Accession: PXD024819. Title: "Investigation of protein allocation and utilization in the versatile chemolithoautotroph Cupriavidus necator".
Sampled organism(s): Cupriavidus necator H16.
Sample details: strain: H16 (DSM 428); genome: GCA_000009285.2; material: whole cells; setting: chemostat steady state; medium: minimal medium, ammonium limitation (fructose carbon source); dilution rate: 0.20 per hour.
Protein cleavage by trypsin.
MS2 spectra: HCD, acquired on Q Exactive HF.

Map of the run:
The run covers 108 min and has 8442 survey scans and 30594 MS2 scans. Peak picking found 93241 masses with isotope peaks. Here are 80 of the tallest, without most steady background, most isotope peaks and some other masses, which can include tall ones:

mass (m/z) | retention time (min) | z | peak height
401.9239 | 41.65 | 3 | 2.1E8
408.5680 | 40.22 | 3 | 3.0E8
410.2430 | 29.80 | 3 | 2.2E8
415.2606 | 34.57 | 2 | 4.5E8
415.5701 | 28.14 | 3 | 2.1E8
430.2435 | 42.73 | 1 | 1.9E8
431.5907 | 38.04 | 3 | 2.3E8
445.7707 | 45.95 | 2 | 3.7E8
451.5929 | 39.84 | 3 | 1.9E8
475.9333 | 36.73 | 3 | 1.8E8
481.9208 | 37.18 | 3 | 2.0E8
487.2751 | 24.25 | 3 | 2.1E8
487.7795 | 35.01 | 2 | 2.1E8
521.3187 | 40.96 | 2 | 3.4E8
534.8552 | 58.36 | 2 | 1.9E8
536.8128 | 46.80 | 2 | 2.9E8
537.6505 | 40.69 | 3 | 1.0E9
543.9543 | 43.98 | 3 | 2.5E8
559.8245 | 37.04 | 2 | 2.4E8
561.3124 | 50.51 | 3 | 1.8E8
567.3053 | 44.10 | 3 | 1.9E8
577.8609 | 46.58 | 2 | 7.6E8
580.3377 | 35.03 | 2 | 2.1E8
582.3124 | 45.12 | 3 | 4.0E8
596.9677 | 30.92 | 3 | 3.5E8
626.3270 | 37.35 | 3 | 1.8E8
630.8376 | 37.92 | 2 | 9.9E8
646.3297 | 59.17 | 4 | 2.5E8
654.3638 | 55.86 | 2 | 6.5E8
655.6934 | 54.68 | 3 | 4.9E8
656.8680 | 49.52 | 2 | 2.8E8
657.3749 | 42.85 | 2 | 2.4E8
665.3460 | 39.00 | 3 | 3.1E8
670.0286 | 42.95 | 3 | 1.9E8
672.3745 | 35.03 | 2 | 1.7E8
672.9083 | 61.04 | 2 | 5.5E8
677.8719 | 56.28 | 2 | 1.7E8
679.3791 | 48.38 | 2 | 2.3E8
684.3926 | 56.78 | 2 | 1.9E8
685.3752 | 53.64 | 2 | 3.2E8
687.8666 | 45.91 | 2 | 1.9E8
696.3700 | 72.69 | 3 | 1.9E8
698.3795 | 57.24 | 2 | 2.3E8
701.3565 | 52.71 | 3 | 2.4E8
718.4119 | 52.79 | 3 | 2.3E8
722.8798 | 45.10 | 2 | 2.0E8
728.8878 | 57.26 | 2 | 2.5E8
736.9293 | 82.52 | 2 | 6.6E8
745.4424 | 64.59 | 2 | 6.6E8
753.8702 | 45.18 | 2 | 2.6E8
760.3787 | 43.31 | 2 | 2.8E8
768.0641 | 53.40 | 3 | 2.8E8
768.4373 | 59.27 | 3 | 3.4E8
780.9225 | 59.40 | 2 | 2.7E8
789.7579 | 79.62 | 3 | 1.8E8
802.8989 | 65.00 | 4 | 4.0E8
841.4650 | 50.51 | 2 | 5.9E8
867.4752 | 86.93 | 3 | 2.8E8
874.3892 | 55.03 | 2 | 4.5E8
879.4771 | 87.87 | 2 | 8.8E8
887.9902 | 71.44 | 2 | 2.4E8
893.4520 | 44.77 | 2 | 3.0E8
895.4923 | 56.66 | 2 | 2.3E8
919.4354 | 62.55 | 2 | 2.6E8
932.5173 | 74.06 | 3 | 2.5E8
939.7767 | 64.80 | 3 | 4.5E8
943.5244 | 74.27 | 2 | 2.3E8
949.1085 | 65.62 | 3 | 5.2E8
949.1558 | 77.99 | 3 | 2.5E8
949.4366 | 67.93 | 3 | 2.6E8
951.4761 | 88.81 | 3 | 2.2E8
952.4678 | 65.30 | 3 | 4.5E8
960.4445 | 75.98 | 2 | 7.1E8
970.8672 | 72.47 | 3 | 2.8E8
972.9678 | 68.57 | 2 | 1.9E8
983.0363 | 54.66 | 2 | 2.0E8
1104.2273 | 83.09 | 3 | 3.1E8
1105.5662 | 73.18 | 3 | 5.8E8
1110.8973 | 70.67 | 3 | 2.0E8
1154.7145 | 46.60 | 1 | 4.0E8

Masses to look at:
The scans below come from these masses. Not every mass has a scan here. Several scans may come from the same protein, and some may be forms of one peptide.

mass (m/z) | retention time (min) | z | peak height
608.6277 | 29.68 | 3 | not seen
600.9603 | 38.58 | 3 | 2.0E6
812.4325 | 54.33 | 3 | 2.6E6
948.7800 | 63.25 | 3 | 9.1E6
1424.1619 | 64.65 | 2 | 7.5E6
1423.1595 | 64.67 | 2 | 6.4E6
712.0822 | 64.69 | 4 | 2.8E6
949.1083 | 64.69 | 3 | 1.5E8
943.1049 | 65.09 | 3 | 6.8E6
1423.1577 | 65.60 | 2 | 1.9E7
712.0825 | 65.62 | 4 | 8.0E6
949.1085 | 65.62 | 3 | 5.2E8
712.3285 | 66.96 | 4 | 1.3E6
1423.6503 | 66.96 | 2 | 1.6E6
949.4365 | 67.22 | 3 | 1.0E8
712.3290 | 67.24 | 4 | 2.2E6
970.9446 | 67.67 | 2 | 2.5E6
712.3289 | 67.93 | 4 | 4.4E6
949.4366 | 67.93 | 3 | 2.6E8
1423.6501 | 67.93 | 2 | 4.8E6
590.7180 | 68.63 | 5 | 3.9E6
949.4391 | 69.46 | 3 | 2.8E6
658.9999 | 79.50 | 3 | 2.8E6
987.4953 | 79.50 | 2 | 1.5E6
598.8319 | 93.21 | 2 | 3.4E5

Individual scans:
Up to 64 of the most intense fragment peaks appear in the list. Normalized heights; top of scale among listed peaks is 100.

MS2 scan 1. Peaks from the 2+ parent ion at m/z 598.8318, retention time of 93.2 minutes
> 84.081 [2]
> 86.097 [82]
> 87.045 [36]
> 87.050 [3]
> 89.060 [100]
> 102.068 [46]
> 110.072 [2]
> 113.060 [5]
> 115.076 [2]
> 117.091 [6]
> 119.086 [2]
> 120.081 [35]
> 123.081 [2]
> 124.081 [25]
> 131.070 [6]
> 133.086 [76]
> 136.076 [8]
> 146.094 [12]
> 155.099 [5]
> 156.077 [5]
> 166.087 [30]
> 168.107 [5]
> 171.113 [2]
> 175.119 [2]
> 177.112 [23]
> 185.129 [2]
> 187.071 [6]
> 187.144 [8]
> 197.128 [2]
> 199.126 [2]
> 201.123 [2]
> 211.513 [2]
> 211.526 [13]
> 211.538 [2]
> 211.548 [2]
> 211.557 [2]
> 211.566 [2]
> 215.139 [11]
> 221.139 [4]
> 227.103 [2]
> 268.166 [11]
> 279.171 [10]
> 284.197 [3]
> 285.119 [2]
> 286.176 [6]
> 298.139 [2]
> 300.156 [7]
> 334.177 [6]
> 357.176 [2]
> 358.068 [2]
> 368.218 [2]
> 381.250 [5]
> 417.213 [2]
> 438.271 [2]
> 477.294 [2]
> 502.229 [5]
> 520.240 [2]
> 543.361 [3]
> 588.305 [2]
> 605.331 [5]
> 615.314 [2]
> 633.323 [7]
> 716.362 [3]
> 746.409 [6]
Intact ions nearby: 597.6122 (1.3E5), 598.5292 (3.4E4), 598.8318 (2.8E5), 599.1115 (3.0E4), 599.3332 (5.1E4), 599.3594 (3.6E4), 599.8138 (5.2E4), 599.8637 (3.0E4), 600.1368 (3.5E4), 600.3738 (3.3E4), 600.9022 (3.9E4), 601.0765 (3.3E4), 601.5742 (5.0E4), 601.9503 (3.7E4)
Matched peaks: 166.087 (y1+ +F); 279.171 (y2+ +L); 187.071 (b2+ +AD); 300.156 (b3+ +L); 520.240 (b5+ +YG); 633.323 (b6+ +L); 746.409 (b7+ +L); 502.229 (b5-H2O+); 615.314 (b6-H2O+); 605.331 (a6+); 268.166 (int(LAT-H2O)); 284.197 (int(GLL)); 286.176 (int(LAT)); 334.177 (int(LYG)); 86.097 (imm. L/I); 120.081 (imm. F); 136.076 (imm. Y)
Matches:
1. ADLYGLLATLF (90%)
From: Formate dehydrogenase-specific chaperone (torD, Q0K7K6)

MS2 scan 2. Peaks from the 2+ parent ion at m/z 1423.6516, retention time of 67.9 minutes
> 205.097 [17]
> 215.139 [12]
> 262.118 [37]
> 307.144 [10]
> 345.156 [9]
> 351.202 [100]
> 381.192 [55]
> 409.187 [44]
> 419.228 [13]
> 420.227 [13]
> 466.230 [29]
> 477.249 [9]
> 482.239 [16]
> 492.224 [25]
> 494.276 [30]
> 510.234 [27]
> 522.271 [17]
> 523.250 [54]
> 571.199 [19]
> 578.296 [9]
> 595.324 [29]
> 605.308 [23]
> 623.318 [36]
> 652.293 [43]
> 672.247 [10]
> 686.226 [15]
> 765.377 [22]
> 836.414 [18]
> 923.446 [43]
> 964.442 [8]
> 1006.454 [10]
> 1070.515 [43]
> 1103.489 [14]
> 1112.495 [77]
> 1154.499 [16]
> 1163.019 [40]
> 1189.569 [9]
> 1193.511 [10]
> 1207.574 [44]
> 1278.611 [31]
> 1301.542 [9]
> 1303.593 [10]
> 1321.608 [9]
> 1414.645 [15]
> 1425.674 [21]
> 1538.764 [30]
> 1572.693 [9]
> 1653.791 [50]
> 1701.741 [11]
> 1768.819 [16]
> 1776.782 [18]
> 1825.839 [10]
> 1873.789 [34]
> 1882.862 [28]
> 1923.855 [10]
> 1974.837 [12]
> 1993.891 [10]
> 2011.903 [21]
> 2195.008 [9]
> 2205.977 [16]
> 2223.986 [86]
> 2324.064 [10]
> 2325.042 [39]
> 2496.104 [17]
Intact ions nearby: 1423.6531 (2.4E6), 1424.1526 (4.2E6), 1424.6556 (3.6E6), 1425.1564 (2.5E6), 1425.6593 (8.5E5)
Matched peaks: 351.202 (y3+ +GFK); 466.230 (y4+ +N[Deamidated]); 523.250 (y5+ +G); 652.293 (y6+ +E); 765.377 (y7+ +I); 836.414 (y8+ +A); 923.446 (y9+ +S); 1070.515 (y10+ +F); 1207.574 (y11+ +H); 1278.611 (y12+ +A); 1425.674 (y13+ +F); 1538.764 (y14+ +L); 1653.791 (y15+ +D); 1768.819 (y16+ +N[Deamidated]); 1825.839 (y17+ +G); 1882.862 (y18+ +G); 2011.903 (y19+ +E); 1006.454 (y19++); 2223.986 (y21+ +PD); 1112.495 (y21++); 2325.042 (y22+ +T); 1163.019 (y22++); 1321.608 (y25++ +GFI); 205.097 (b2+ +GF); 262.118 (b3+ +G); 409.187 (b4+ +F); 522.271 (b5+ +I); 623.318 (b6+ +T); 964.442 (b9+ +PDE); 1193.511 (b12+ +GGN[Deamidated]); 1776.782 (b17+); 1923.855 (b18+ +F); 2195.008 (b21+ +SAI); 2324.064 (b22+ +E); 2496.104 (b24+ +GN[Deamidated]); 1189.569 (y11-H2O+); 2205.977 (y21-H2O+); 1103.489 (y21-H2O++); 1154.499 (y22-NH3++); 605.308 (b6-H2O+); 381.192 (a4+); 494.276 (a5+); 595.324 (a6+); 1414.645 (parent-H2O++); 215.139 (int(IT)); 419.228 (int(GFIT)); 571.199 (int(PDEGGN[Deamidated]))
Matches:
1. GFGFITPDEGGN[Deamidated]DLFAHFSAIEGN[Deamidated]GFK (99%)
From: Cold shock-like protein CspA (H16_B2205, Q0JZ37)

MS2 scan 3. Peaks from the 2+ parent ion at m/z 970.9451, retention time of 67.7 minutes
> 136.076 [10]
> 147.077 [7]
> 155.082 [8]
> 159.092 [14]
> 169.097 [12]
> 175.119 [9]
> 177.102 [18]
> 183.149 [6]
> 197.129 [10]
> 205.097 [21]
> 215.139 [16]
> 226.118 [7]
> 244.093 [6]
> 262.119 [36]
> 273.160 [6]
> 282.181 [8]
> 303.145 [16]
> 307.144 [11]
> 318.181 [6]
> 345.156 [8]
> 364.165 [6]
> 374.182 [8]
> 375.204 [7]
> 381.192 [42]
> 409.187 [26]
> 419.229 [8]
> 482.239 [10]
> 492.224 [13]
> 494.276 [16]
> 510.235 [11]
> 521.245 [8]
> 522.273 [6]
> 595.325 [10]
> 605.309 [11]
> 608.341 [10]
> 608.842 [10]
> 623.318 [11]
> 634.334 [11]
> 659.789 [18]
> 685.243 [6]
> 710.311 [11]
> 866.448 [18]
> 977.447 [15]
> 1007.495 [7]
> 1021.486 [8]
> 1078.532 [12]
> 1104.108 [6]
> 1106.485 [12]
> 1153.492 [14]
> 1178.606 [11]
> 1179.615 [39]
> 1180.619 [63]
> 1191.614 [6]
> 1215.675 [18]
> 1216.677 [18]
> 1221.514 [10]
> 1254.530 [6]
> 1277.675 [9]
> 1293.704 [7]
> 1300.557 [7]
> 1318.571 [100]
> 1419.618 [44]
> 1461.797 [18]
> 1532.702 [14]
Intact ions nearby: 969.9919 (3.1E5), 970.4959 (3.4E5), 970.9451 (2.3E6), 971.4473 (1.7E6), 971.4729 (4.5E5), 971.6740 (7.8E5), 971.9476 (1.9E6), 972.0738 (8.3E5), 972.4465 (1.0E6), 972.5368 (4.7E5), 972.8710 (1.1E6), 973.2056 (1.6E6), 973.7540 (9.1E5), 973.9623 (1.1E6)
Against scan 2, this peptide measures about 905.41 Da lighter. Shared peaks include that scan's b2+, b3+, b4+, b5+ and b6+. Shifted by that mass, divided by the ion's charge: that scan's y18+ to 977.447 (y9+ here), y19+ to 1106.485 (y10+ here), y21+ to 1318.571 (y12+ here), y21++ to 659.789 (y12++ here), y22+ to 1419.618 (y13+ here).
Matched peaks: 303.145 (y2+ +HF); 374.182 (y3+ +A); 521.245 (y4+ +F); 634.334 (y5+ +L); 977.447 (y9+); 1106.485 (y10+ +E); 1221.514 (y11+ +D); 1318.571 (y12+ +P); 659.789 (y12++); 1419.618 (y13+ +T); 710.311 (y13++); 1532.702 (y14+ +I); 205.097 (b2+ +GF); 262.119 (b3+ +G); 409.187 (b4+ +F); 522.273 (b5+ +I); 623.318 (b6+ +T); 1300.557 (y12-H2O+); 605.309 (b6-H2O+); 177.102 (a2+); 381.192 (a4+); 494.276 (a5+); 595.325 (a6+); 197.129 (int(IT-H2O)); 215.139 (int(IT)); 244.093 (int(EGG)); 318.181 (int(GFI)); 419.229 (int(GFIT))
Matches:
1. GFGFITPDEGGNDLFAHF (99%)
From: Cold shock-like protein CspA (H16_B2205, Q0JZ37)

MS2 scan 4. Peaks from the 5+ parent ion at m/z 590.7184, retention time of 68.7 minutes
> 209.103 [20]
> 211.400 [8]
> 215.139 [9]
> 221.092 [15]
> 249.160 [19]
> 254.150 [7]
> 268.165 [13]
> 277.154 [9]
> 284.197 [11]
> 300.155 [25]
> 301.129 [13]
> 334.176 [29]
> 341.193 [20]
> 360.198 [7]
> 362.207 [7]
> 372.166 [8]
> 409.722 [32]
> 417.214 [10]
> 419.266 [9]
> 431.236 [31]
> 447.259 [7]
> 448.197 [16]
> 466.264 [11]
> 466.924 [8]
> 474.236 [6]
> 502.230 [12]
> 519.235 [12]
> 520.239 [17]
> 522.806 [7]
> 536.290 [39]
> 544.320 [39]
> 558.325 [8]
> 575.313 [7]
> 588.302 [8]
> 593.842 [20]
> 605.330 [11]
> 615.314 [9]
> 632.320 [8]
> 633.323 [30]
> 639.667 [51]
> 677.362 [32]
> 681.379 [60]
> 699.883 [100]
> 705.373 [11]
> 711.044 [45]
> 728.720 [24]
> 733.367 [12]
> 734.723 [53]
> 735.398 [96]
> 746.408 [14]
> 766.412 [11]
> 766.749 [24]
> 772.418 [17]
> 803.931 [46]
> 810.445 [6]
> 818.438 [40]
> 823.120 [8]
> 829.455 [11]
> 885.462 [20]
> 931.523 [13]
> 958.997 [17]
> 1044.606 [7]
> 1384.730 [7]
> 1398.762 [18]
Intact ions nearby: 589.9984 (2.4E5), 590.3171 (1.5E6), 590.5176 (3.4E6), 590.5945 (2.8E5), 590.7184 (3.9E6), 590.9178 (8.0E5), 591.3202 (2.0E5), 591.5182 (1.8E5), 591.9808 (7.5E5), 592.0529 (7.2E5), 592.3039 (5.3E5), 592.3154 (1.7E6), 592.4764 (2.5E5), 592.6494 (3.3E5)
Matched peaks: 360.198 (y3+ +ANR); 431.236 (y4+ +A); 544.320 (y5+ +I); 681.379 (y6+ +H); 341.193 (y6++); 818.438 (y7+ +H); 409.722 (y7++); 931.523 (y8+ +L); 466.264 (y8++); 1044.606 (y9+ +L); 522.806 (y9++); 558.325 (y10++ +A); 593.842 (y11++ +A); 1398.762 (y13+ +PD); 699.883 (y13++); 466.924 (y13+++); 735.398 (y14++ +A); 803.931 (y15++ +H); 536.290 (y15+++); 885.462 (y16++ +Y); 958.997 (y17++ +F); 639.667 (y17+++); 677.362 (y18+++ +L); 711.044 (y19+++ +T); 734.723 (y20+++ +A); 772.418 (y21+++ +L); 300.155 (b3+ +ADL); 520.239 (b5+ +YG); 633.323 (b6+ +L); 746.408 (b7+ +L); 502.230 (b5-H2O+); 615.314 (b6-H2O+); 605.330 (a6+); 209.103 (int(HA)); 215.139 (int(TL)); 221.092 (int(YG)); 249.160 (int(LY-CO)); 277.154 (int(LY)); 284.197 (int(GLL)); 301.129 (int(YH)); 334.176 (int(LYG)); 362.207 (int(TLF)); 372.166 (int(YHA)); 447.259 (int(LYGL)); 448.197 (int(FYH)); 519.235 (int(FYHA))
Matches:
1. ADLYGLLATLFYHAPDAALLHHIAANR isolated at M+2 (99%)
From: Formate dehydrogenase-specific chaperone (torD, Q0K7K6)

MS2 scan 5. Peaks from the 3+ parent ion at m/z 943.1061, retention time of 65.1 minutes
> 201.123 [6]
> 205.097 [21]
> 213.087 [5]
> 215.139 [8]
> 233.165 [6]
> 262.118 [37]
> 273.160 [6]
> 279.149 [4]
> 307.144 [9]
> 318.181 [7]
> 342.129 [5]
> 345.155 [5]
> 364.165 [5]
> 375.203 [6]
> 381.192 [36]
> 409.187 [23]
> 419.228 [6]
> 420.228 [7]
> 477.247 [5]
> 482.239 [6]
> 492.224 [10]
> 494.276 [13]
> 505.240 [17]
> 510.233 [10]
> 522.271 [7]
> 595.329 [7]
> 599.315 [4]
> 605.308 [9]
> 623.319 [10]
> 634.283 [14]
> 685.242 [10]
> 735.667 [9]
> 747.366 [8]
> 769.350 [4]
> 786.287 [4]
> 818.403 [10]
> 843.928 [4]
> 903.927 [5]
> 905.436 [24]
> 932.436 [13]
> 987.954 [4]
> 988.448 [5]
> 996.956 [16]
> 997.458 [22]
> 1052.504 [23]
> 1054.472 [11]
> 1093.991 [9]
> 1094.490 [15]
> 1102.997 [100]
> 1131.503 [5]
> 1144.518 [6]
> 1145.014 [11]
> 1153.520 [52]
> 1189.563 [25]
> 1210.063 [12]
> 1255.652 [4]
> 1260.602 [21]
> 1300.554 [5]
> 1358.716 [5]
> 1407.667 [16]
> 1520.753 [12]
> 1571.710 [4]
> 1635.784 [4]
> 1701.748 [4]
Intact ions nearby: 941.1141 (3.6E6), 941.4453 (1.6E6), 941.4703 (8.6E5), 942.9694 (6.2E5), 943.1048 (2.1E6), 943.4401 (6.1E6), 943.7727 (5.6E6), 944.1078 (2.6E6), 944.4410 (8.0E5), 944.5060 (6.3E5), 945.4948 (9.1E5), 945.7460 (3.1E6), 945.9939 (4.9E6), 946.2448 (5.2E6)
Compared with scan 2, this peptide measures about 18.99 Da lighter. The peaks in common include scan 2's b2+, b3+, b4+, b5+ and b6+. Shifted by that mass, divided by the ion's charge: scan 2's y19++ to 996.956, y21++ to 1102.997, y22++ to 1153.520.
Matched peaks: 505.240 (y5+); 634.283 (y6+ +E); 747.366 (y7+ +I); 818.403 (y8+ +A); 905.436 (y9+ +S); 1052.504 (y10+ +F); 1189.563 (y11+ +H); 1260.602 (y12+ +A); 1407.667 (y13+ +F); 1520.753 (y14+ +L); 1635.784 (y15+ +D); 903.927 (y17++ +GN); 932.436 (y18++ +G); 996.956 (y19++ +E); 1054.472 (y20++ +D); 1102.997 (y21++ +P); 1153.520 (y22++ +T); 1210.063 (y23++ +I); 205.097 (b2+ +GF); 262.118 (b3+ +G); 409.187 (b4+ +F); 522.271 (b5+ +I); 623.319 (b6+ +T); 987.954 (y19-H2O++); 988.448 (y19-NH3++); 1093.991 (y21-H2O++); 1094.490 (y21-NH3++); 1144.518 (y22-H2O++); 1145.014 (y22-NH3++); 605.308 (b6-H2O+); 381.192 (a4+); 494.276 (a5+); 213.087 (int(PD)); 215.139 (int(IT)); 318.181 (int(GFI)); 342.129 (int(PDE)); 419.228 (int(GFIT)); 997.458 (y19++ isotope)
Matches:
1. GFGFITPDEGGNDLFAHFSAIEGN[Ammonia-loss]GFK (70%)
From: Cold shock-like protein CspA (H16_B2205, Q0JZ37), if the peptide is right

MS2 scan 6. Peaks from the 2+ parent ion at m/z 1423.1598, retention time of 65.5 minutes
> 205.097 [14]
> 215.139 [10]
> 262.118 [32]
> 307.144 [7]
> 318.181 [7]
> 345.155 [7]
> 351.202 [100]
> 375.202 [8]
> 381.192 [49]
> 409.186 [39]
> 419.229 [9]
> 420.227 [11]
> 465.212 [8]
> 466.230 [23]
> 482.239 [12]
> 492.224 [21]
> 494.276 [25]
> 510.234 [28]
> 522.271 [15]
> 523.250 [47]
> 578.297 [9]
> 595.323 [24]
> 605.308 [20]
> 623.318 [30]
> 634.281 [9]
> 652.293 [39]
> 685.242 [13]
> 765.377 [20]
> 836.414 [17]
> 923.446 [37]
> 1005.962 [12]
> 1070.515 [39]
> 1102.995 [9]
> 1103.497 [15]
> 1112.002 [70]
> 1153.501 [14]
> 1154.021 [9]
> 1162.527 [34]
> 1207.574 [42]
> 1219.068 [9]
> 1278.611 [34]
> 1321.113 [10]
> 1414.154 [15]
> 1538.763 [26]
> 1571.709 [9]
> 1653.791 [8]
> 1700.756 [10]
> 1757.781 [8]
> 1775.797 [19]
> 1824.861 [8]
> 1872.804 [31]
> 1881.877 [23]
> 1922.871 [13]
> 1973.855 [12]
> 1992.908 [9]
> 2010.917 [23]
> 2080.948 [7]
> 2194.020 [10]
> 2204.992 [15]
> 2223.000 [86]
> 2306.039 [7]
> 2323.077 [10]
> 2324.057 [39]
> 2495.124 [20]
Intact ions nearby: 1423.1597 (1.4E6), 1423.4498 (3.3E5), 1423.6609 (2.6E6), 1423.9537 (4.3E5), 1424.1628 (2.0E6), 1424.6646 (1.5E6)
Compared with scan 2, the neutral mass is about 0.98 Da lighter. Recurring here: scan 2's y7+, y8+, y9+, y10+, y11+, y12+, y14+ and y15+. Shifted by that mass: that scan's b17+ to 1775.797, b18+ to 1922.871, b21+ to 2194.020, b22+ to 2323.077, b24+ to 2495.124.
Matched peaks: 351.202 (y3+ +GFK); 466.230 (y4+ +N[Deamidated]); 523.250 (y5+ +G); 652.293 (y6+ +E); 765.377 (y7+ +I); 836.414 (y8+ +A); 923.446 (y9+ +S); 1070.515 (y10+ +F); 1207.574 (y11+ +H); 1278.611 (y12+ +A); 1538.763 (y14+ +LF); 1653.791 (y15+ +D); 1824.861 (y17+ +GN); 1881.877 (y18+ +G); 2010.917 (y19+ +E); 1005.962 (y19++); 2223.000 (y21+ +PD); 1112.002 (y21++); 2324.057 (y22+ +T); 1162.527 (y22++); 1219.068 (y23++ +I); 1321.113 (y25++ +GF); 205.097 (b2+ +GF); 262.118 (b3+ +G); 409.186 (b4+ +F); 522.271 (b5+ +I); 623.318 (b6+ +T); 1775.797 (b17+); 1922.871 (b18+ +F); 2080.948 (b20+ +SA); 2194.020 (b21+ +I); 2323.077 (b22+ +E); 2495.124 (b24+ +GN[Deamidated]); 634.281 (y6-H2O+); 2204.992 (y21-H2O+); 1102.995 (y21-H2O++); 1103.497 (y21-NH3++); 1154.021 (y22-NH3++); 605.308 (b6-H2O+); 1757.781 (b17-H2O+); 2306.039 (b22-NH3+); 381.192 (a4+); 494.276 (a5+); 595.323 (a6+); 1414.154 (parent-H2O++); 215.139 (int(IT)); 318.181 (int(GFI)); 419.229 (int(GFIT))
Matches:
1. GFGFITPDEGGNDLFAHFSAIEGN[Deamidated]GFK (99%)
From: Cold shock-like protein CspA (H16_B2205, Q0JZ37)

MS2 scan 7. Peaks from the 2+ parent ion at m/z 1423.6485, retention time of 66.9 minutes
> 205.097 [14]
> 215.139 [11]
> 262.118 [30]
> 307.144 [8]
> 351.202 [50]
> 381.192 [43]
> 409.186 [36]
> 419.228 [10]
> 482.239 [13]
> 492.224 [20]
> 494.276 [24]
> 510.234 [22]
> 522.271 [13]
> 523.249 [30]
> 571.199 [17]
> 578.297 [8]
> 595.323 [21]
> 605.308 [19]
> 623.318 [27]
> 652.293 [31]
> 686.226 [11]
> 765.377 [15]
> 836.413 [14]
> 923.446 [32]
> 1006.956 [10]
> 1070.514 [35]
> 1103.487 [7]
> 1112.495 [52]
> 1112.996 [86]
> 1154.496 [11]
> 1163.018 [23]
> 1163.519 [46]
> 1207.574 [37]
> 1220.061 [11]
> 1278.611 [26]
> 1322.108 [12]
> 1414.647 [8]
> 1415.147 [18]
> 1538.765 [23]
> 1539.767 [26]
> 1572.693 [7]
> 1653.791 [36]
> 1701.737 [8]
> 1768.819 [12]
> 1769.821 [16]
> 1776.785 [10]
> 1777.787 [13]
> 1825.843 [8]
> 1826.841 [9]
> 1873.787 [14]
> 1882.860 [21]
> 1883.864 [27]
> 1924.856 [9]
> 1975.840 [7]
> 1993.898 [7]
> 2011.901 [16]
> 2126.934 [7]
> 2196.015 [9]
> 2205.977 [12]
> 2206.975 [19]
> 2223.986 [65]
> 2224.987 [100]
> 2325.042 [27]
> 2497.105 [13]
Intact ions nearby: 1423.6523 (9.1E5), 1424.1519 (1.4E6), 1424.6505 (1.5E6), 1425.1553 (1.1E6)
The same precursor as scan 2. Recurring here: scan 2's y16+, y17+, y18+, y19+, y21+, y21++, y22+ and y22++.
Matched peaks: 351.202 (y3+ +GFK); 523.249 (y5+ +GN[Deamidated]); 652.293 (y6+ +E); 765.377 (y7+ +I); 836.413 (y8+ +A); 923.446 (y9+ +S); 1070.514 (y10+ +F); 1207.574 (y11+ +H); 1278.611 (y12+ +A); 1538.765 (y14+ +LF); 1653.791 (y15+ +D); 1768.819 (y16+ +N[Deamidated]); 1825.843 (y17+ +G); 1882.860 (y18+ +G); 2011.901 (y19+ +E); 2126.934 (y20+ +D); 2223.986 (y21+ +P); 1112.495 (y21++); 2325.042 (y22+ +T); 1163.018 (y22++); 205.097 (b2+ +GF); 262.118 (b3+ +G); 409.186 (b4+ +F); 522.271 (b5+ +I); 623.318 (b6+ +T); 1776.785 (b17+); 2205.977 (y21-H2O+); 1103.487 (y21-H2O++); 1154.496 (y22-NH3++); 605.308 (b6-H2O+); 381.192 (a4+); 494.276 (a5+); 595.323 (a6+); 1414.647 (parent-H2O++); 1415.147 (parent-NH3++); 215.139 (int(IT)); 419.228 (int(GFIT)); 571.199 (int(PDEGGN[Deamidated])); 1112.996 (y21++ isotope); 1163.519 (y22++ isotope); 1539.767 (y14+ isotope); 1769.821 (y16+ isotope); 1777.787 (b17+ isotope); 1826.841 (y17+ isotope); 1883.864 (y18+ isotope); 2206.975 (y21-H2O+ isotope); 2224.987 (y21+ isotope)
Matches:
1. GFGFITPDEGGN[Deamidated]DLFAHFSAIEGN[Deamidated]GFK (99%)
From: Cold shock-like protein CspA (H16_B2205, Q0JZ37)

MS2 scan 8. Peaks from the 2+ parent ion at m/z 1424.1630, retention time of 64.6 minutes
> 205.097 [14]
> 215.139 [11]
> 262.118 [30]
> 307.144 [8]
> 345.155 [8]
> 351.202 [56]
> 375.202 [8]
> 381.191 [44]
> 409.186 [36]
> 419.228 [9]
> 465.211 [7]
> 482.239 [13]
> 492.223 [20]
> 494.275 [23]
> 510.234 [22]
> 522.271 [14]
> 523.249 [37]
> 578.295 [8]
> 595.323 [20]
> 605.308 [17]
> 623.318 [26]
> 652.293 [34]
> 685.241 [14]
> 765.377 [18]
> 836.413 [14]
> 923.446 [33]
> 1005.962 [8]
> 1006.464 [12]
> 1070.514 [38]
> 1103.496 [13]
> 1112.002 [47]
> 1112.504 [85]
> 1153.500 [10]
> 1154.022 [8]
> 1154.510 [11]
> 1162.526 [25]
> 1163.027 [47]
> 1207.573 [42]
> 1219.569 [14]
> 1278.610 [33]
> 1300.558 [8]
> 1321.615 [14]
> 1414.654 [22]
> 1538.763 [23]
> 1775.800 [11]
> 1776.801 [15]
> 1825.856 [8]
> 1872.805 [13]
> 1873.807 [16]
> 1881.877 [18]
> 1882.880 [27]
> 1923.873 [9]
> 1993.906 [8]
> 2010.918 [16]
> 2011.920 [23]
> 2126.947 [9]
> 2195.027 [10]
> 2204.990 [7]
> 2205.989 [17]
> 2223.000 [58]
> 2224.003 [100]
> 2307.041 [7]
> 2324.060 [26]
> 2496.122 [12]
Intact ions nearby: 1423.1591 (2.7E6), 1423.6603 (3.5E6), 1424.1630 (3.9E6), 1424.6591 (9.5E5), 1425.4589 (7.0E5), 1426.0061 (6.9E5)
Matched peaks: 351.202 (y3+ +GFK); 523.249 (y5+ +GN[Deamidated]); 652.293 (y6+ +E); 765.377 (y7+ +I); 836.413 (y8+ +A); 923.446 (y9+ +S); 1070.514 (y10+ +F); 1207.573 (y11+ +H); 1278.610 (y12+ +A); 1538.763 (y14+ +LF); 1881.877 (y18+); 2010.918 (y19+ +E); 1005.962 (y19++); 2223.000 (y21+ +PD); 1112.002 (y21++); 2324.060 (y22+ +T); 1162.526 (y22++); 205.097 (b2+ +GF); 262.118 (b3+ +G); 409.186 (b4+ +F); 522.271 (b5+ +I); 623.318 (b6+ +T); 1775.800 (b17+); 1993.906 (y19-NH3+); 2204.990 (y21-H2O+); 2205.989 (y21-NH3+); 1103.496 (y21-NH3++); 1154.022 (y22-NH3++); 605.308 (b6-H2O+); 381.191 (a4+); 494.275 (a5+); 595.323 (a6+); 1414.654 (parent-NH3++); 215.139 (int(IT)); 419.228 (int(GFIT)); 1006.464 (y19++ isotope); 1112.504 (y21++ isotope); 1163.027 (y22++ isotope); 1776.801 (b17+ isotope); 1882.880 (y18+ isotope); 2011.920 (y19+ isotope); 2224.003 (y21+ isotope)
Matches:
1. GFGFITPDEGGNDLFAHFSAIEGN[Deamidated]GFK isolated at M+2 (65%)
From: Cold shock-like protein CspA (H16_B2205, Q0JZ37), if the peptide is right

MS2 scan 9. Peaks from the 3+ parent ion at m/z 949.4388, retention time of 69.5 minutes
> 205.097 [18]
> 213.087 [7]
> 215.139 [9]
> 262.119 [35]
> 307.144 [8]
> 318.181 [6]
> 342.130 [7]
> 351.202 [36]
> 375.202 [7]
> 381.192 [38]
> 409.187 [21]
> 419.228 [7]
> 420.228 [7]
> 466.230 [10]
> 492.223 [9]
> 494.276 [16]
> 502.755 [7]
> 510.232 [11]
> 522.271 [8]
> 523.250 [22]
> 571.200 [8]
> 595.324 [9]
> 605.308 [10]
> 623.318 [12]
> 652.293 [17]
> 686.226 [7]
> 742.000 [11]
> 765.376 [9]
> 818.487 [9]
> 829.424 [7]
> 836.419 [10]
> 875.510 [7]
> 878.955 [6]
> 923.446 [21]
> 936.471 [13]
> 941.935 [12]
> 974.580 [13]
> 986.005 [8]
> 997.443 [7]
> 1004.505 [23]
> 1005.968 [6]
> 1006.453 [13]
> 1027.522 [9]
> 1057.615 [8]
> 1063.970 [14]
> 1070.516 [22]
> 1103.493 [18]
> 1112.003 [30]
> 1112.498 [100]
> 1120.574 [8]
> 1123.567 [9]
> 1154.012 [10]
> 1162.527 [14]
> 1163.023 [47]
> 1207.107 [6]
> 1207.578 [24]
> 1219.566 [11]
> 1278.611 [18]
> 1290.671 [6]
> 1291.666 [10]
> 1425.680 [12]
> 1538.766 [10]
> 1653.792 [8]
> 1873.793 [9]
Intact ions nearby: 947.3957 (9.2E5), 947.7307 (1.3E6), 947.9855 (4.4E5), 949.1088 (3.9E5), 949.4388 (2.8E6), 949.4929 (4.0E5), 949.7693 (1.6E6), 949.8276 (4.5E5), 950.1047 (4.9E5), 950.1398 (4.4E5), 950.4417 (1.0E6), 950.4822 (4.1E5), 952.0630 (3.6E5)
Same neutral mass as scan 2, in a different charge state, but 2 min later. Recurring here: scan 2's y11+, y12+, y13+, y14+, y15+, y19++, y21++ and y22++.
Matched peaks: 351.202 (y3+ +GFK); 466.230 (y4+ +N[Deamidated]); 523.250 (y5+ +G); 652.293 (y6+ +E); 765.376 (y7+ +I); 836.419 (y8+ +A); 923.446 (y9+ +S); 1070.516 (y10+ +F); 1207.578 (y11+ +H); 1278.611 (y12+ +A); 1425.680 (y13+ +F); 1538.766 (y14+ +L); 1653.792 (y15+ +D); 941.935 (y18++ +GGN[Deamidated]); 1006.453 (y19++ +E); 1063.970 (y20++ +D); 1112.498 (y21++ +P); 1163.023 (y22++ +T); 1219.566 (y23++ +I); 205.097 (b2+ +GF); 262.119 (b3+ +G); 409.187 (b4+ +F); 522.271 (b5+ +I); 623.318 (b6+ +T); 1162.527 (b22++); 1103.493 (y21-H2O++); 605.308 (b6-H2O+); 1154.012 (b22-NH3++); 381.192 (a4+); 494.276 (a5+); 595.324 (a6+); 213.087 (int(PD)); 215.139 (int(IT)); 318.181 (int(GFI)); 342.130 (int(PDE)); 419.228 (int(GFIT)); 571.200 (int(PDEGGN[Deamidated]))
Matches:
1. GFGFITPDEGGN[Deamidated]DLFAHFSAIEGN[Deamidated]GFK (95%)
From: Cold shock-like protein CspA (H16_B2205, Q0JZ37)

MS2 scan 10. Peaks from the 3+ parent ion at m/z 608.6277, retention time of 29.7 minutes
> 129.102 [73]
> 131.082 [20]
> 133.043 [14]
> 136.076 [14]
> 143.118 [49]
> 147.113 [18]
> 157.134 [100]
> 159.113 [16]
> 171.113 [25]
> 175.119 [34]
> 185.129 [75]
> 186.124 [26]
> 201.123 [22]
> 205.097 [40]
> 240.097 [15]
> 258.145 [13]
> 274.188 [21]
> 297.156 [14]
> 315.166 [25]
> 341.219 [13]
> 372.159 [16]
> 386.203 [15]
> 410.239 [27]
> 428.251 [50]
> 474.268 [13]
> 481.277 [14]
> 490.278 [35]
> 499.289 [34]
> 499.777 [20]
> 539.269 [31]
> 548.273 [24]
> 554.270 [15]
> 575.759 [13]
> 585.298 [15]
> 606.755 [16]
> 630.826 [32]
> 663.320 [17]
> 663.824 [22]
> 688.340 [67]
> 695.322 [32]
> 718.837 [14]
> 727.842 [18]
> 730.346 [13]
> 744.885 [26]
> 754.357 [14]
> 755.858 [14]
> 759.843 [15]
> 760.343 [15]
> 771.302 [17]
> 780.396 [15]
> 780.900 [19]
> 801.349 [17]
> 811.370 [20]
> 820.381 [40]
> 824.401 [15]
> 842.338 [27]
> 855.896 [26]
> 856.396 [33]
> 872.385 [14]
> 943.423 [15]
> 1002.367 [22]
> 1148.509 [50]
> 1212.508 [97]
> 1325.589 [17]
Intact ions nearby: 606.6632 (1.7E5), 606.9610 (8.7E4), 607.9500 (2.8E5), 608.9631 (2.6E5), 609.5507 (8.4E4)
Matched peaks: 147.113 (y1+ +K); 771.302 (y6+); 842.338 (y7+ +A); 1002.367 (y8+ +C[Carbamidomethyl]); 1212.508 (y10+ +PL); 606.755 (y10++); 1325.589 (y11+ +L); 755.858 (y13++ +GK); 820.381 (y14++ +E); 855.896 (y15++ +A); 185.129 (b2+ +LA); 499.289 (b5+ +EGK); 129.102 (y1-H2O+); 1148.509 (y10-CH4SO+); 718.837 (y12-NH3++); 811.370 (y14-H2O++); 481.277 (b5-H2O+); 157.134 (a2+); 297.156 (int(EGK-H2O)); 315.166 (int(EGK)); 386.203 (int(AEGK)); 428.251 (int(EGKL)); 133.043 (imm. C(cam)); 856.396 (y15++ isotope)
Matches:
1. LAEGKLPLC[Carbamidomethyl]AEM[Oxidation]C[Carbamidomethyl]STK (99%)
From: 4Fe-4S dicluster domain-containing protein (fdhB1, Q0K7K9)

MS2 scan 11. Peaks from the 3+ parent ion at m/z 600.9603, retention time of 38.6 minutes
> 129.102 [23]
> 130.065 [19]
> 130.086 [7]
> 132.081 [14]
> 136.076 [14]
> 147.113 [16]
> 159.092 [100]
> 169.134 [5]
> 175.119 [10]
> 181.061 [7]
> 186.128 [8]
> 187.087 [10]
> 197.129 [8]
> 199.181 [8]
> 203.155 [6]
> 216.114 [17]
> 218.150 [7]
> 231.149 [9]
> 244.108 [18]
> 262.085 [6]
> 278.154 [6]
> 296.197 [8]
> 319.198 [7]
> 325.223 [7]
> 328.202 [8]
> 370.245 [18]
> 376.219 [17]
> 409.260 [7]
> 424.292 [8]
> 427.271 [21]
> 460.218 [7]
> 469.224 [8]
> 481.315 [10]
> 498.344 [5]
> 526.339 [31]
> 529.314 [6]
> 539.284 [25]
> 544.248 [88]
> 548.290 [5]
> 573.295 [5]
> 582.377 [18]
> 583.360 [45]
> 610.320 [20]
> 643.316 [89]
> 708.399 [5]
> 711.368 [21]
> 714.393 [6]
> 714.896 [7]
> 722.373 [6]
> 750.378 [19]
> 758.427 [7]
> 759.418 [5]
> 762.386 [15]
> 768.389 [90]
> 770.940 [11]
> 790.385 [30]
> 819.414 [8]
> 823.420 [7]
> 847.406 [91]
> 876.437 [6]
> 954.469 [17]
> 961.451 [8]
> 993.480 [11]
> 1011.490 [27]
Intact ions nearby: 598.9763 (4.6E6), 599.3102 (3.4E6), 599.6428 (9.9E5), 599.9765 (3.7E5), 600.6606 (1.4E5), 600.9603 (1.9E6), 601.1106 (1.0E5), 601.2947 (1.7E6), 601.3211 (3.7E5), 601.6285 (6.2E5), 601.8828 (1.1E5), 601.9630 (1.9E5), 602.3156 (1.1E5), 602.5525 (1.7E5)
Matched peaks: 147.113 (y1+ +K); 218.150 (y2+ +A); 319.198 (y3+ +T); 376.219 (y4+ +G); 539.284 (y5+ +Y); 610.320 (y6+ +A); 711.368 (y7+ +T); 768.389 (y8+ +G); 954.469 (y9+ +W); 1011.490 (y10+ +G); 544.248 (b6+); 643.316 (b7+ +V); 790.385 (b8+ +F); 847.406 (b9+ +G); 129.102 (y1-H2O+); 130.086 (y1-NH3+); 750.378 (y8-H2O+); 469.224 (y9-NH3++); 993.480 (y10-H2O+); 762.386 (a8+); 819.414 (a9+); 216.114 (int(GW-CO)); 244.108 (int(GW)); 136.076 (imm. Y); 159.092 (imm. W)
Matches:
1. RGTGGDVFGWGTAYGTAK (99%)
From: 4Fe-4S dicluster domain-containing protein (fdhB1, Q0K7K9)

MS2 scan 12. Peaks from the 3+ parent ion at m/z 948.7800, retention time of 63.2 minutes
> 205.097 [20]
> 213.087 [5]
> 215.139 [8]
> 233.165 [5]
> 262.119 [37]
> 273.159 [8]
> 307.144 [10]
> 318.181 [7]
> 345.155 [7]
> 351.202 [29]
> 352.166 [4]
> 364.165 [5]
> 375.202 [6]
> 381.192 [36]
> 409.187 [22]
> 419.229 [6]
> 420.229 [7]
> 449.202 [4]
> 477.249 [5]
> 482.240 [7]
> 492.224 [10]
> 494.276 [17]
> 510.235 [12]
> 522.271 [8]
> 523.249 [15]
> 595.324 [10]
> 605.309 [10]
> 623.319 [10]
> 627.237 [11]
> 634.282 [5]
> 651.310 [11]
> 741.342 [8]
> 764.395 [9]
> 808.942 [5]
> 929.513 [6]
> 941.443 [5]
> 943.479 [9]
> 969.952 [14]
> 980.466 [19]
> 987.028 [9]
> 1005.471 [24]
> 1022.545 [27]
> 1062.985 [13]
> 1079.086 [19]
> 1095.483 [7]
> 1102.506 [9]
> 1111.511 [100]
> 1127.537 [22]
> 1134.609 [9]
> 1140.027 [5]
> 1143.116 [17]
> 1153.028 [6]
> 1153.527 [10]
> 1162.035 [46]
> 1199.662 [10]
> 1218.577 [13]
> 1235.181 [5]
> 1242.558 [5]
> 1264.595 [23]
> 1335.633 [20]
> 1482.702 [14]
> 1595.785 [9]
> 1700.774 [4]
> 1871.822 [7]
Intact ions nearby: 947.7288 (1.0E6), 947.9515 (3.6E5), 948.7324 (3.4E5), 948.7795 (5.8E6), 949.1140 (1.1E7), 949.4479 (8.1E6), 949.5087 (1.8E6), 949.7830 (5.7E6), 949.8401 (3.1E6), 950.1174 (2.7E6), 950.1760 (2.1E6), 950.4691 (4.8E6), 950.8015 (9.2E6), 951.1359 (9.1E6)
Against scan 6, the neutral mass is about 0.99 Da lighter. Recurring here: that scan's b2+, b3+, b4+, b5+, b6+ and y3+. Shifted by that mass, divided by the ion's charge: scan 6's y6+ to 651.310, y7+ to 764.395, y21++ to 1111.511, y23++ to 1218.577.
Matched peaks: 351.202 (y3+ +GFK); 651.310 (y6+ +EGN); 764.395 (y7+ +I); 1062.985 (y20++); 1111.511 (y21++ +P); 1218.577 (y23++ +IT); 205.097 (b2+ +GF); 262.119 (b3+ +G); 409.187 (b4+ +F); 522.271 (b5+ +I); 623.319 (b6+ +T); 1162.035 (b22++); 634.282 (y6-NH3+); 1102.506 (y21-H2O++); 605.309 (b6-H2O+); 1153.028 (b22-H2O++); 1153.527 (b22-NH3++); 381.192 (a4+); 494.276 (a5+); 595.324 (a6+); 213.087 (int(PD)); 215.139 (int(IT)); 318.181 (int(GFI)); 352.166 (int(FGF)); 419.229 (int(GFIT))
Matches:
1. GFGFITPDEGGNDLFAHFSAIEGNGFK (90%)
From: Cold shock-like protein CspA (H16_B2205, Q0JZ37)

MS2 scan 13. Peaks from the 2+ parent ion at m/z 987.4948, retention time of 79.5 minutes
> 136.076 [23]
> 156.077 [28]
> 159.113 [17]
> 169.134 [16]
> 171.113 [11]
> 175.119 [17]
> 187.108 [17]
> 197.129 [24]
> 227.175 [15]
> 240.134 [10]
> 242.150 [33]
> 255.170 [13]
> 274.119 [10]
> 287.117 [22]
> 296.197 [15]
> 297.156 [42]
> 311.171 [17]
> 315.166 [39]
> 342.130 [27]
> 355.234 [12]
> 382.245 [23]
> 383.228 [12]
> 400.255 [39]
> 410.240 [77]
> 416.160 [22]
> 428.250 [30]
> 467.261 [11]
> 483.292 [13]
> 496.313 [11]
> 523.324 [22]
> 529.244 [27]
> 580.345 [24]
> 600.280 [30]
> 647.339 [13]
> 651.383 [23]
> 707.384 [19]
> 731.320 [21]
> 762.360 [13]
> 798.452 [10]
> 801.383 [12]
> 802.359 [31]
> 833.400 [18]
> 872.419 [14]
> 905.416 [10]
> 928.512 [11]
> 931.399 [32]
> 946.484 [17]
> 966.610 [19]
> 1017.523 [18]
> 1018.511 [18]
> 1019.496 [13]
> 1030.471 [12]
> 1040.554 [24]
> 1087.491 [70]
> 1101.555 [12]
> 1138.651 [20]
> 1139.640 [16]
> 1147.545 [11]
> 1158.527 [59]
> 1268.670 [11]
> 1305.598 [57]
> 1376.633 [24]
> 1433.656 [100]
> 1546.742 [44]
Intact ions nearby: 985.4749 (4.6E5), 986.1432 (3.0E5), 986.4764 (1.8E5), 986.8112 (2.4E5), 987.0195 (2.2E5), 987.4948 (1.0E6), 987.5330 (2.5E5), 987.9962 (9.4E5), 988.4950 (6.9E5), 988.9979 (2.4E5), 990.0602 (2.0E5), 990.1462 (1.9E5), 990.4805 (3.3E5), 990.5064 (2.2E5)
Matched peaks: 156.077 (y1+ +H); 287.117 (y2+ +M); 416.160 (y3+ +E); 529.244 (y4+ +L); 600.280 (y5+ +A); 731.320 (y6+ +M); 802.359 (y7+ +A); 931.399 (y8+ +E); 1030.471 (y9+ +V); 1087.491 (y10+ +G); 1158.527 (y11+ +A); 1305.598 (y12+ +F); 1376.633 (y13+ +A); 1433.656 (y14+ +G); 1546.742 (y15+ +L); 187.108 (b2+ +SV); 315.166 (b4+ +AG); 428.250 (b5+ +L); 240.134 (b3-H2O+); 297.156 (b4-H2O+); 410.240 (b5-H2O+); 523.324 (b6-H2O+); 580.345 (b7-H2O+); 651.383 (b8-H2O+); 798.452 (b9-H2O+); 159.113 (a2+); 400.255 (a5+); 171.113 (int(VA)); 227.175 (int(LL)); 242.150 (int(AGL)); 355.234 (int(AGLL))
Matches:
1. SVAGLLGAFAGVEAMALEMH (99%)
From: Formate dehydrogenase-specific chaperone (torD, Q0K7K6)

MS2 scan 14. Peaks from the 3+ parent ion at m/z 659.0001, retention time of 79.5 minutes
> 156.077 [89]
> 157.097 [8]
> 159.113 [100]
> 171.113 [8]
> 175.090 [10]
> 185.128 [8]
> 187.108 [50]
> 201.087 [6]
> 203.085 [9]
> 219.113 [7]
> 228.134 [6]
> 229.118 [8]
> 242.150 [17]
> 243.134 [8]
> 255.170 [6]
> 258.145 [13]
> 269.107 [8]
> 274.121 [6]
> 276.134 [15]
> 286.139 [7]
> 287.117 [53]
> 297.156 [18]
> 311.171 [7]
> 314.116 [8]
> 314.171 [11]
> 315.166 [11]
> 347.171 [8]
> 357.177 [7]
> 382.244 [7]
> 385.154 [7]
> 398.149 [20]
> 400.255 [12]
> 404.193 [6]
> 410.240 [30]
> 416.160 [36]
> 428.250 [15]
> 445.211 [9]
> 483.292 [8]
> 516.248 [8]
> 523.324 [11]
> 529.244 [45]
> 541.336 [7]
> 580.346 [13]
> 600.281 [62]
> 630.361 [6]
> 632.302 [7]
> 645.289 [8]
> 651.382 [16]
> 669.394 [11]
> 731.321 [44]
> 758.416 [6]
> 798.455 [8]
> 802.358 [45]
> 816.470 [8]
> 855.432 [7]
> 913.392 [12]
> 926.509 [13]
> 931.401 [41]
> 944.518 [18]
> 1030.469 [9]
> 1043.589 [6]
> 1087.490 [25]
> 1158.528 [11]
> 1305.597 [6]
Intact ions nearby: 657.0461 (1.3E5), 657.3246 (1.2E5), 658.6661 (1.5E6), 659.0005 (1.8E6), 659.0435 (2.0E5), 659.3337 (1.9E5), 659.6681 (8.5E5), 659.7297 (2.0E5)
Matched peaks: 156.077 (y1+ +H); 287.117 (y2+ +M); 416.160 (y3+ +E); 529.244 (y4+ +L); 600.281 (y5+ +A); 731.321 (y6+ +M); 802.358 (y7+ +A); 931.401 (y8+ +E); 1030.469 (y9+ +V); 1087.490 (y10+ +G); 1158.528 (y11+ +A); 1305.597 (y12+ +F); 187.108 (b2+ +SV); 258.145 (b3+ +A); 315.166 (b4+ +G); 428.250 (b5+ +L); 541.336 (b6+ +L); 669.394 (b8+ +GA); 944.518 (b11+ +FAG); 1043.589 (b12+ +V); 269.107 (y2-H2O+); 398.149 (y3-H2O+); 913.392 (y8-H2O+); 297.156 (b4-H2O+); 410.240 (b5-H2O+); 523.324 (b6-H2O+); 580.346 (b7-H2O+); 651.382 (b8-H2O+); 798.455 (b9-H2O+); 926.509 (b11-H2O+); 159.113 (a2+); 400.255 (a5+); 157.097 (int(GV)); 171.113 (int(VA)); 175.090 (int(AM-CO)); 185.128 (int(AL)); 201.087 (int(EA)); 203.085 (int(AM)); 219.113 (int(AF)); 228.134 (int(VAG)); 229.118 (int(VE)); 242.150 (int(AGL)); 243.134 (int(LE)); 274.121 (int(AMA)); 276.134 (int(GAF)); 286.139 (int(GVE)); 314.171 (int(ALE)); 347.171 (int(GAFA)); 357.177 (int(AGVE)); 445.211 (int(MALE))
Matches:
1. SVAGLLGAFAGVEAMALEMH isolated at M+1 (99%)
From: Formate dehydrogenase-specific chaperone (torD, Q0K7K6)

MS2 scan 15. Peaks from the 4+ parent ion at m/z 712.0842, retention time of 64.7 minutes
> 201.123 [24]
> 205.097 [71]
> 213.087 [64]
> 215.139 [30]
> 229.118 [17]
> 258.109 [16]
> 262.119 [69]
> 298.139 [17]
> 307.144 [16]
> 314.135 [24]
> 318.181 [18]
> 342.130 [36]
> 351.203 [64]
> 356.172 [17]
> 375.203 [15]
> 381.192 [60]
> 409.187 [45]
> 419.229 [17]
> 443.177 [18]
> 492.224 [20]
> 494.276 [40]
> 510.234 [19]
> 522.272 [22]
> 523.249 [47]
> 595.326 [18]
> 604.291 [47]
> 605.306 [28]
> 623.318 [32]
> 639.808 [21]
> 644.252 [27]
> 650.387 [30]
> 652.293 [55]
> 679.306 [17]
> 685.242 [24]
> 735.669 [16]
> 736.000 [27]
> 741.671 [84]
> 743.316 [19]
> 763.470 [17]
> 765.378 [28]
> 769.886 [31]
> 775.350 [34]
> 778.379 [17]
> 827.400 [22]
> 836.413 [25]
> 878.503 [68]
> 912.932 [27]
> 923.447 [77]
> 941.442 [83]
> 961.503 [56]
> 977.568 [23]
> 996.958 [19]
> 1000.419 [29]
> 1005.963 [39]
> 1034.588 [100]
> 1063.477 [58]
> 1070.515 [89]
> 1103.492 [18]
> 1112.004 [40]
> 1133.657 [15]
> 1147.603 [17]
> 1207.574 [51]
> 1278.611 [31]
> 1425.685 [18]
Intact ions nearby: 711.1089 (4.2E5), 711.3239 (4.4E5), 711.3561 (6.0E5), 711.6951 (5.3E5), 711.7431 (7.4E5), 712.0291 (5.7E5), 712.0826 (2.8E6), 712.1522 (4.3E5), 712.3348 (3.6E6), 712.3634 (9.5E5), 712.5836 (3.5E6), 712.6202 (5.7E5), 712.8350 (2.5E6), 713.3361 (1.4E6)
Same neutral mass as scan 6, at another charge. Recurring here: that scan's y7+, y8+, y9+, y10+, y11+, y12+, y19++ and y21++.
Matched peaks: 351.203 (y3+ +GFK); 523.249 (y5+ +GN[Deamidated]); 652.293 (y6+ +E); 765.378 (y7+ +I); 836.413 (y8+ +A); 923.447 (y9+ +S); 1070.515 (y10+ +F); 1207.574 (y11+ +H); 604.291 (y11++); 1278.611 (y12+ +A); 639.808 (y12++); 1425.685 (y13+ +F); 769.886 (y14++ +L); 827.400 (y15++ +D); 912.932 (y17++ +GN); 941.442 (y18++ +G); 1005.963 (y19++ +E); 1063.477 (y20++ +D); 1112.004 (y21++ +P); 741.671 (y21+++); 775.350 (y22+++ +T); 205.097 (b2+ +GF); 262.119 (b3+ +G); 409.187 (b4+ +F); 522.272 (b5+ +I); 623.318 (b6+ +T); 1103.492 (y21-NH3++); 605.306 (b6-H2O+); 381.192 (a4+); 494.276 (a5+); 595.326 (a6+); 201.123 (int(DL-CO)); 213.087 (int(PD)); 215.139 (int(IT)); 229.118 (int(DL)); 314.135 (int(TPD)); 318.181 (int(GFI)); 342.130 (int(PDE)); 356.172 (int(FAH)); 419.229 (int(GFIT)); 443.177 (int(TPDE))
Matches:
1. GFGFITPDEGGNDLFAHFSAIEGN[Deamidated]GFK (98%)
From: Cold shock-like protein CspA (H16_B2205, Q0JZ37)

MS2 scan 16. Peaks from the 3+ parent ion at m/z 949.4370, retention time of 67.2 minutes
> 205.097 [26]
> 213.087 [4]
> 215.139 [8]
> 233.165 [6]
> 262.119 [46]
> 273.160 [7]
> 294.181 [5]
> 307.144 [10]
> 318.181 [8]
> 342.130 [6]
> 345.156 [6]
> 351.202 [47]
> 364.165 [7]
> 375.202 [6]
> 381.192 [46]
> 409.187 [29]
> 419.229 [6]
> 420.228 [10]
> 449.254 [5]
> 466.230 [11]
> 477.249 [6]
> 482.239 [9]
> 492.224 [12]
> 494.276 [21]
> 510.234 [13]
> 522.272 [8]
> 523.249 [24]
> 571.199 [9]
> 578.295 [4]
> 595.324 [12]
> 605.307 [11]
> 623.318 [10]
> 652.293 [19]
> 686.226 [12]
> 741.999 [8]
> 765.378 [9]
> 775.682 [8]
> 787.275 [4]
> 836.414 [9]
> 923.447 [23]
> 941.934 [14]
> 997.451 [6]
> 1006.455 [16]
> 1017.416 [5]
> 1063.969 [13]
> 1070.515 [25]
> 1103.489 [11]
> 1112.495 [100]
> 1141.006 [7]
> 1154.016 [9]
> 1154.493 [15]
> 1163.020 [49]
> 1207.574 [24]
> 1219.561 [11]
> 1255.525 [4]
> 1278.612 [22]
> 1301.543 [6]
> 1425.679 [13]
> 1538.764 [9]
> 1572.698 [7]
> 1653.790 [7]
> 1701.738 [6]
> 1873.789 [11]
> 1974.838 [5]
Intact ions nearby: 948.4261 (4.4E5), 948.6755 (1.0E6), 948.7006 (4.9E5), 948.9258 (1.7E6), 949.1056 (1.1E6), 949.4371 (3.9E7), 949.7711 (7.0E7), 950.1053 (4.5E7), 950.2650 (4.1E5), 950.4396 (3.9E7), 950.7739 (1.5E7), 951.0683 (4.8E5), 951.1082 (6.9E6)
The same neutral mass as scan 2, in a different charge state. The peaks in common include that scan's y11+, y12+, y13+, y14+, y15+, y19++, y21++ and y22++.
Matched peaks: 294.181 (y2+ +FK); 351.202 (y3+ +G); 466.230 (y4+ +N[Deamidated]); 523.249 (y5+ +G); 652.293 (y6+ +E); 765.378 (y7+ +I); 836.414 (y8+ +A); 923.447 (y9+ +S); 1070.515 (y10+ +F); 1207.574 (y11+ +H); 1278.612 (y12+ +A); 1425.679 (y13+ +F); 1538.764 (y14+ +L); 1653.790 (y15+ +D); 941.934 (y18++ +GGN[Deamidated]); 1006.455 (y19++ +E); 1063.969 (y20++ +D); 1112.495 (y21++ +P); 1163.020 (y22++ +T); 1219.561 (y23++ +I); 205.097 (b2+ +GF); 262.119 (b3+ +G); 409.187 (b4+ +F); 522.272 (b5+ +I); 623.318 (b6+ +T); 1103.489 (y21-H2O++); 605.307 (b6-H2O+); 1154.016 (b22-NH3++); 381.192 (a4+); 494.276 (a5+); 595.324 (a6+); 213.087 (int(PD)); 215.139 (int(IT)); 318.181 (int(GFI)); 342.130 (int(PDE)); 419.229 (int(GFIT)); 571.199 (int(PDEGGN[Deamidated]))
Matches:
1. GFGFITPDEGGN[Deamidated]DLFAHFSAIEGN[Deamidated]GFK (95%)
From: Cold shock-like protein CspA (H16_B2205, Q0JZ37)

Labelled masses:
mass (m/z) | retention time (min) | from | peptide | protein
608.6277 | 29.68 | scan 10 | LAEGKLPLC[Carbamidomethyl]AEM[Oxidation]C[Carbamidomethyl]STK | fdhB1
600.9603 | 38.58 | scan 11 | RGTGGDVFGWGTAYGTAK | fdhB1
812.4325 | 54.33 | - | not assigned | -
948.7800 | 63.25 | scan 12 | GFGFITPDEGGNDLFAHFSAIEGNGFK | Cold shock-like protein CspA (Q0JZ37)
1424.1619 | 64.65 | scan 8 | GFGFITPDEGGNDLFAHFSAIEGN[Deamidated]GFK isolated at M+2 (uncertain) | Cold shock-like protein CspA (Q0JZ37), if the peptide is right
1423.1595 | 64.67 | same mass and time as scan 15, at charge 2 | GFGFITPDEGGNDLFAHFSAIEGN[Deamidated]GFK | Cold shock-like protein CspA (Q0JZ37)
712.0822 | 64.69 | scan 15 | GFGFITPDEGGNDLFAHFSAIEGN[Deamidated]GFK | Cold shock-like protein CspA (Q0JZ37)
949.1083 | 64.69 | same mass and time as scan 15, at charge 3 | GFGFITPDEGGNDLFAHFSAIEGN[Deamidated]GFK | Cold shock-like protein CspA (Q0JZ37)
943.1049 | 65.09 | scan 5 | GFGFITPDEGGNDLFAHFSAIEGN[Ammonia-loss]GFK (uncertain) | Cold shock-like protein CspA (Q0JZ37), if the peptide is right
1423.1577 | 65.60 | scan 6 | GFGFITPDEGGNDLFAHFSAIEGN[Deamidated]GFK | Cold shock-like protein CspA (Q0JZ37)
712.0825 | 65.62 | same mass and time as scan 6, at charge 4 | GFGFITPDEGGNDLFAHFSAIEGN[Deamidated]GFK | Cold shock-like protein CspA (Q0JZ37)
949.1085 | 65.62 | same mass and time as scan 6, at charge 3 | GFGFITPDEGGNDLFAHFSAIEGN[Deamidated]GFK | Cold shock-like protein CspA (Q0JZ37)
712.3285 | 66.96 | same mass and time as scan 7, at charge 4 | GFGFITPDEGGN[Deamidated]DLFAHFSAIEGN[Deamidated]GFK | Cold shock-like protein CspA (Q0JZ37)
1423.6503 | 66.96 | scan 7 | GFGFITPDEGGN[Deamidated]DLFAHFSAIEGN[Deamidated]GFK | Cold shock-like protein CspA (Q0JZ37)
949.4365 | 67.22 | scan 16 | GFGFITPDEGGN[Deamidated]DLFAHFSAIEGN[Deamidated]GFK | Cold shock-like protein CspA (Q0JZ37)
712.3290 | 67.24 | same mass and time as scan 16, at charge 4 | GFGFITPDEGGN[Deamidated]DLFAHFSAIEGN[Deamidated]GFK | Cold shock-like protein CspA (Q0JZ37)
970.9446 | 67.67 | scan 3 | GFGFITPDEGGNDLFAHF | Cold shock-like protein CspA (Q0JZ37)
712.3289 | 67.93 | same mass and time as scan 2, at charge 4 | GFGFITPDEGGN[Deamidated]DLFAHFSAIEGN[Deamidated]GFK | Cold shock-like protein CspA (Q0JZ37)
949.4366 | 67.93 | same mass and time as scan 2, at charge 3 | GFGFITPDEGGN[Deamidated]DLFAHFSAIEGN[Deamidated]GFK | Cold shock-like protein CspA (Q0JZ37)
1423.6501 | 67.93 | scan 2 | GFGFITPDEGGN[Deamidated]DLFAHFSAIEGN[Deamidated]GFK | Cold shock-like protein CspA (Q0JZ37)
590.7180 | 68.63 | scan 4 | ADLYGLLATLFYHAPDAALLHHIAANR isolated at M+2 | torD
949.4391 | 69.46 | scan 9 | GFGFITPDEGGN[Deamidated]DLFAHFSAIEGN[Deamidated]GFK | Cold shock-like protein CspA (Q0JZ37)
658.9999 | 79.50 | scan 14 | SVAGLLGAFAGVEAMALEMH isolated at M+1 | torD
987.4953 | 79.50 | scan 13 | SVAGLLGAFAGVEAMALEMH | torD
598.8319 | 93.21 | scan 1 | ADLYGLLATLF | torD

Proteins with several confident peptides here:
- Scans 1, 4, 13 and 14: 3 peptides of Formate dehydrogenase-specific chaperone (torD, Q0K7K6). These scans cover residues 24-50 and 191-210 of its 210 residues.
- Scans 2, 3, 6, 7, 9, 12, 15 and 16: 2 peptides of Cold shock-like protein CspA (H16_B2205, Q0JZ37). These scans cover residues 14-40 of its 67 residues. Scans 5 and 8 may belong here too.
- Scans 10 and 11: 2 peptides of 4Fe-4S dicluster domain-containing protein (fdhB1, Q0K7K9). These scans cover residues 144-159 and 180-197 of its 225 residues.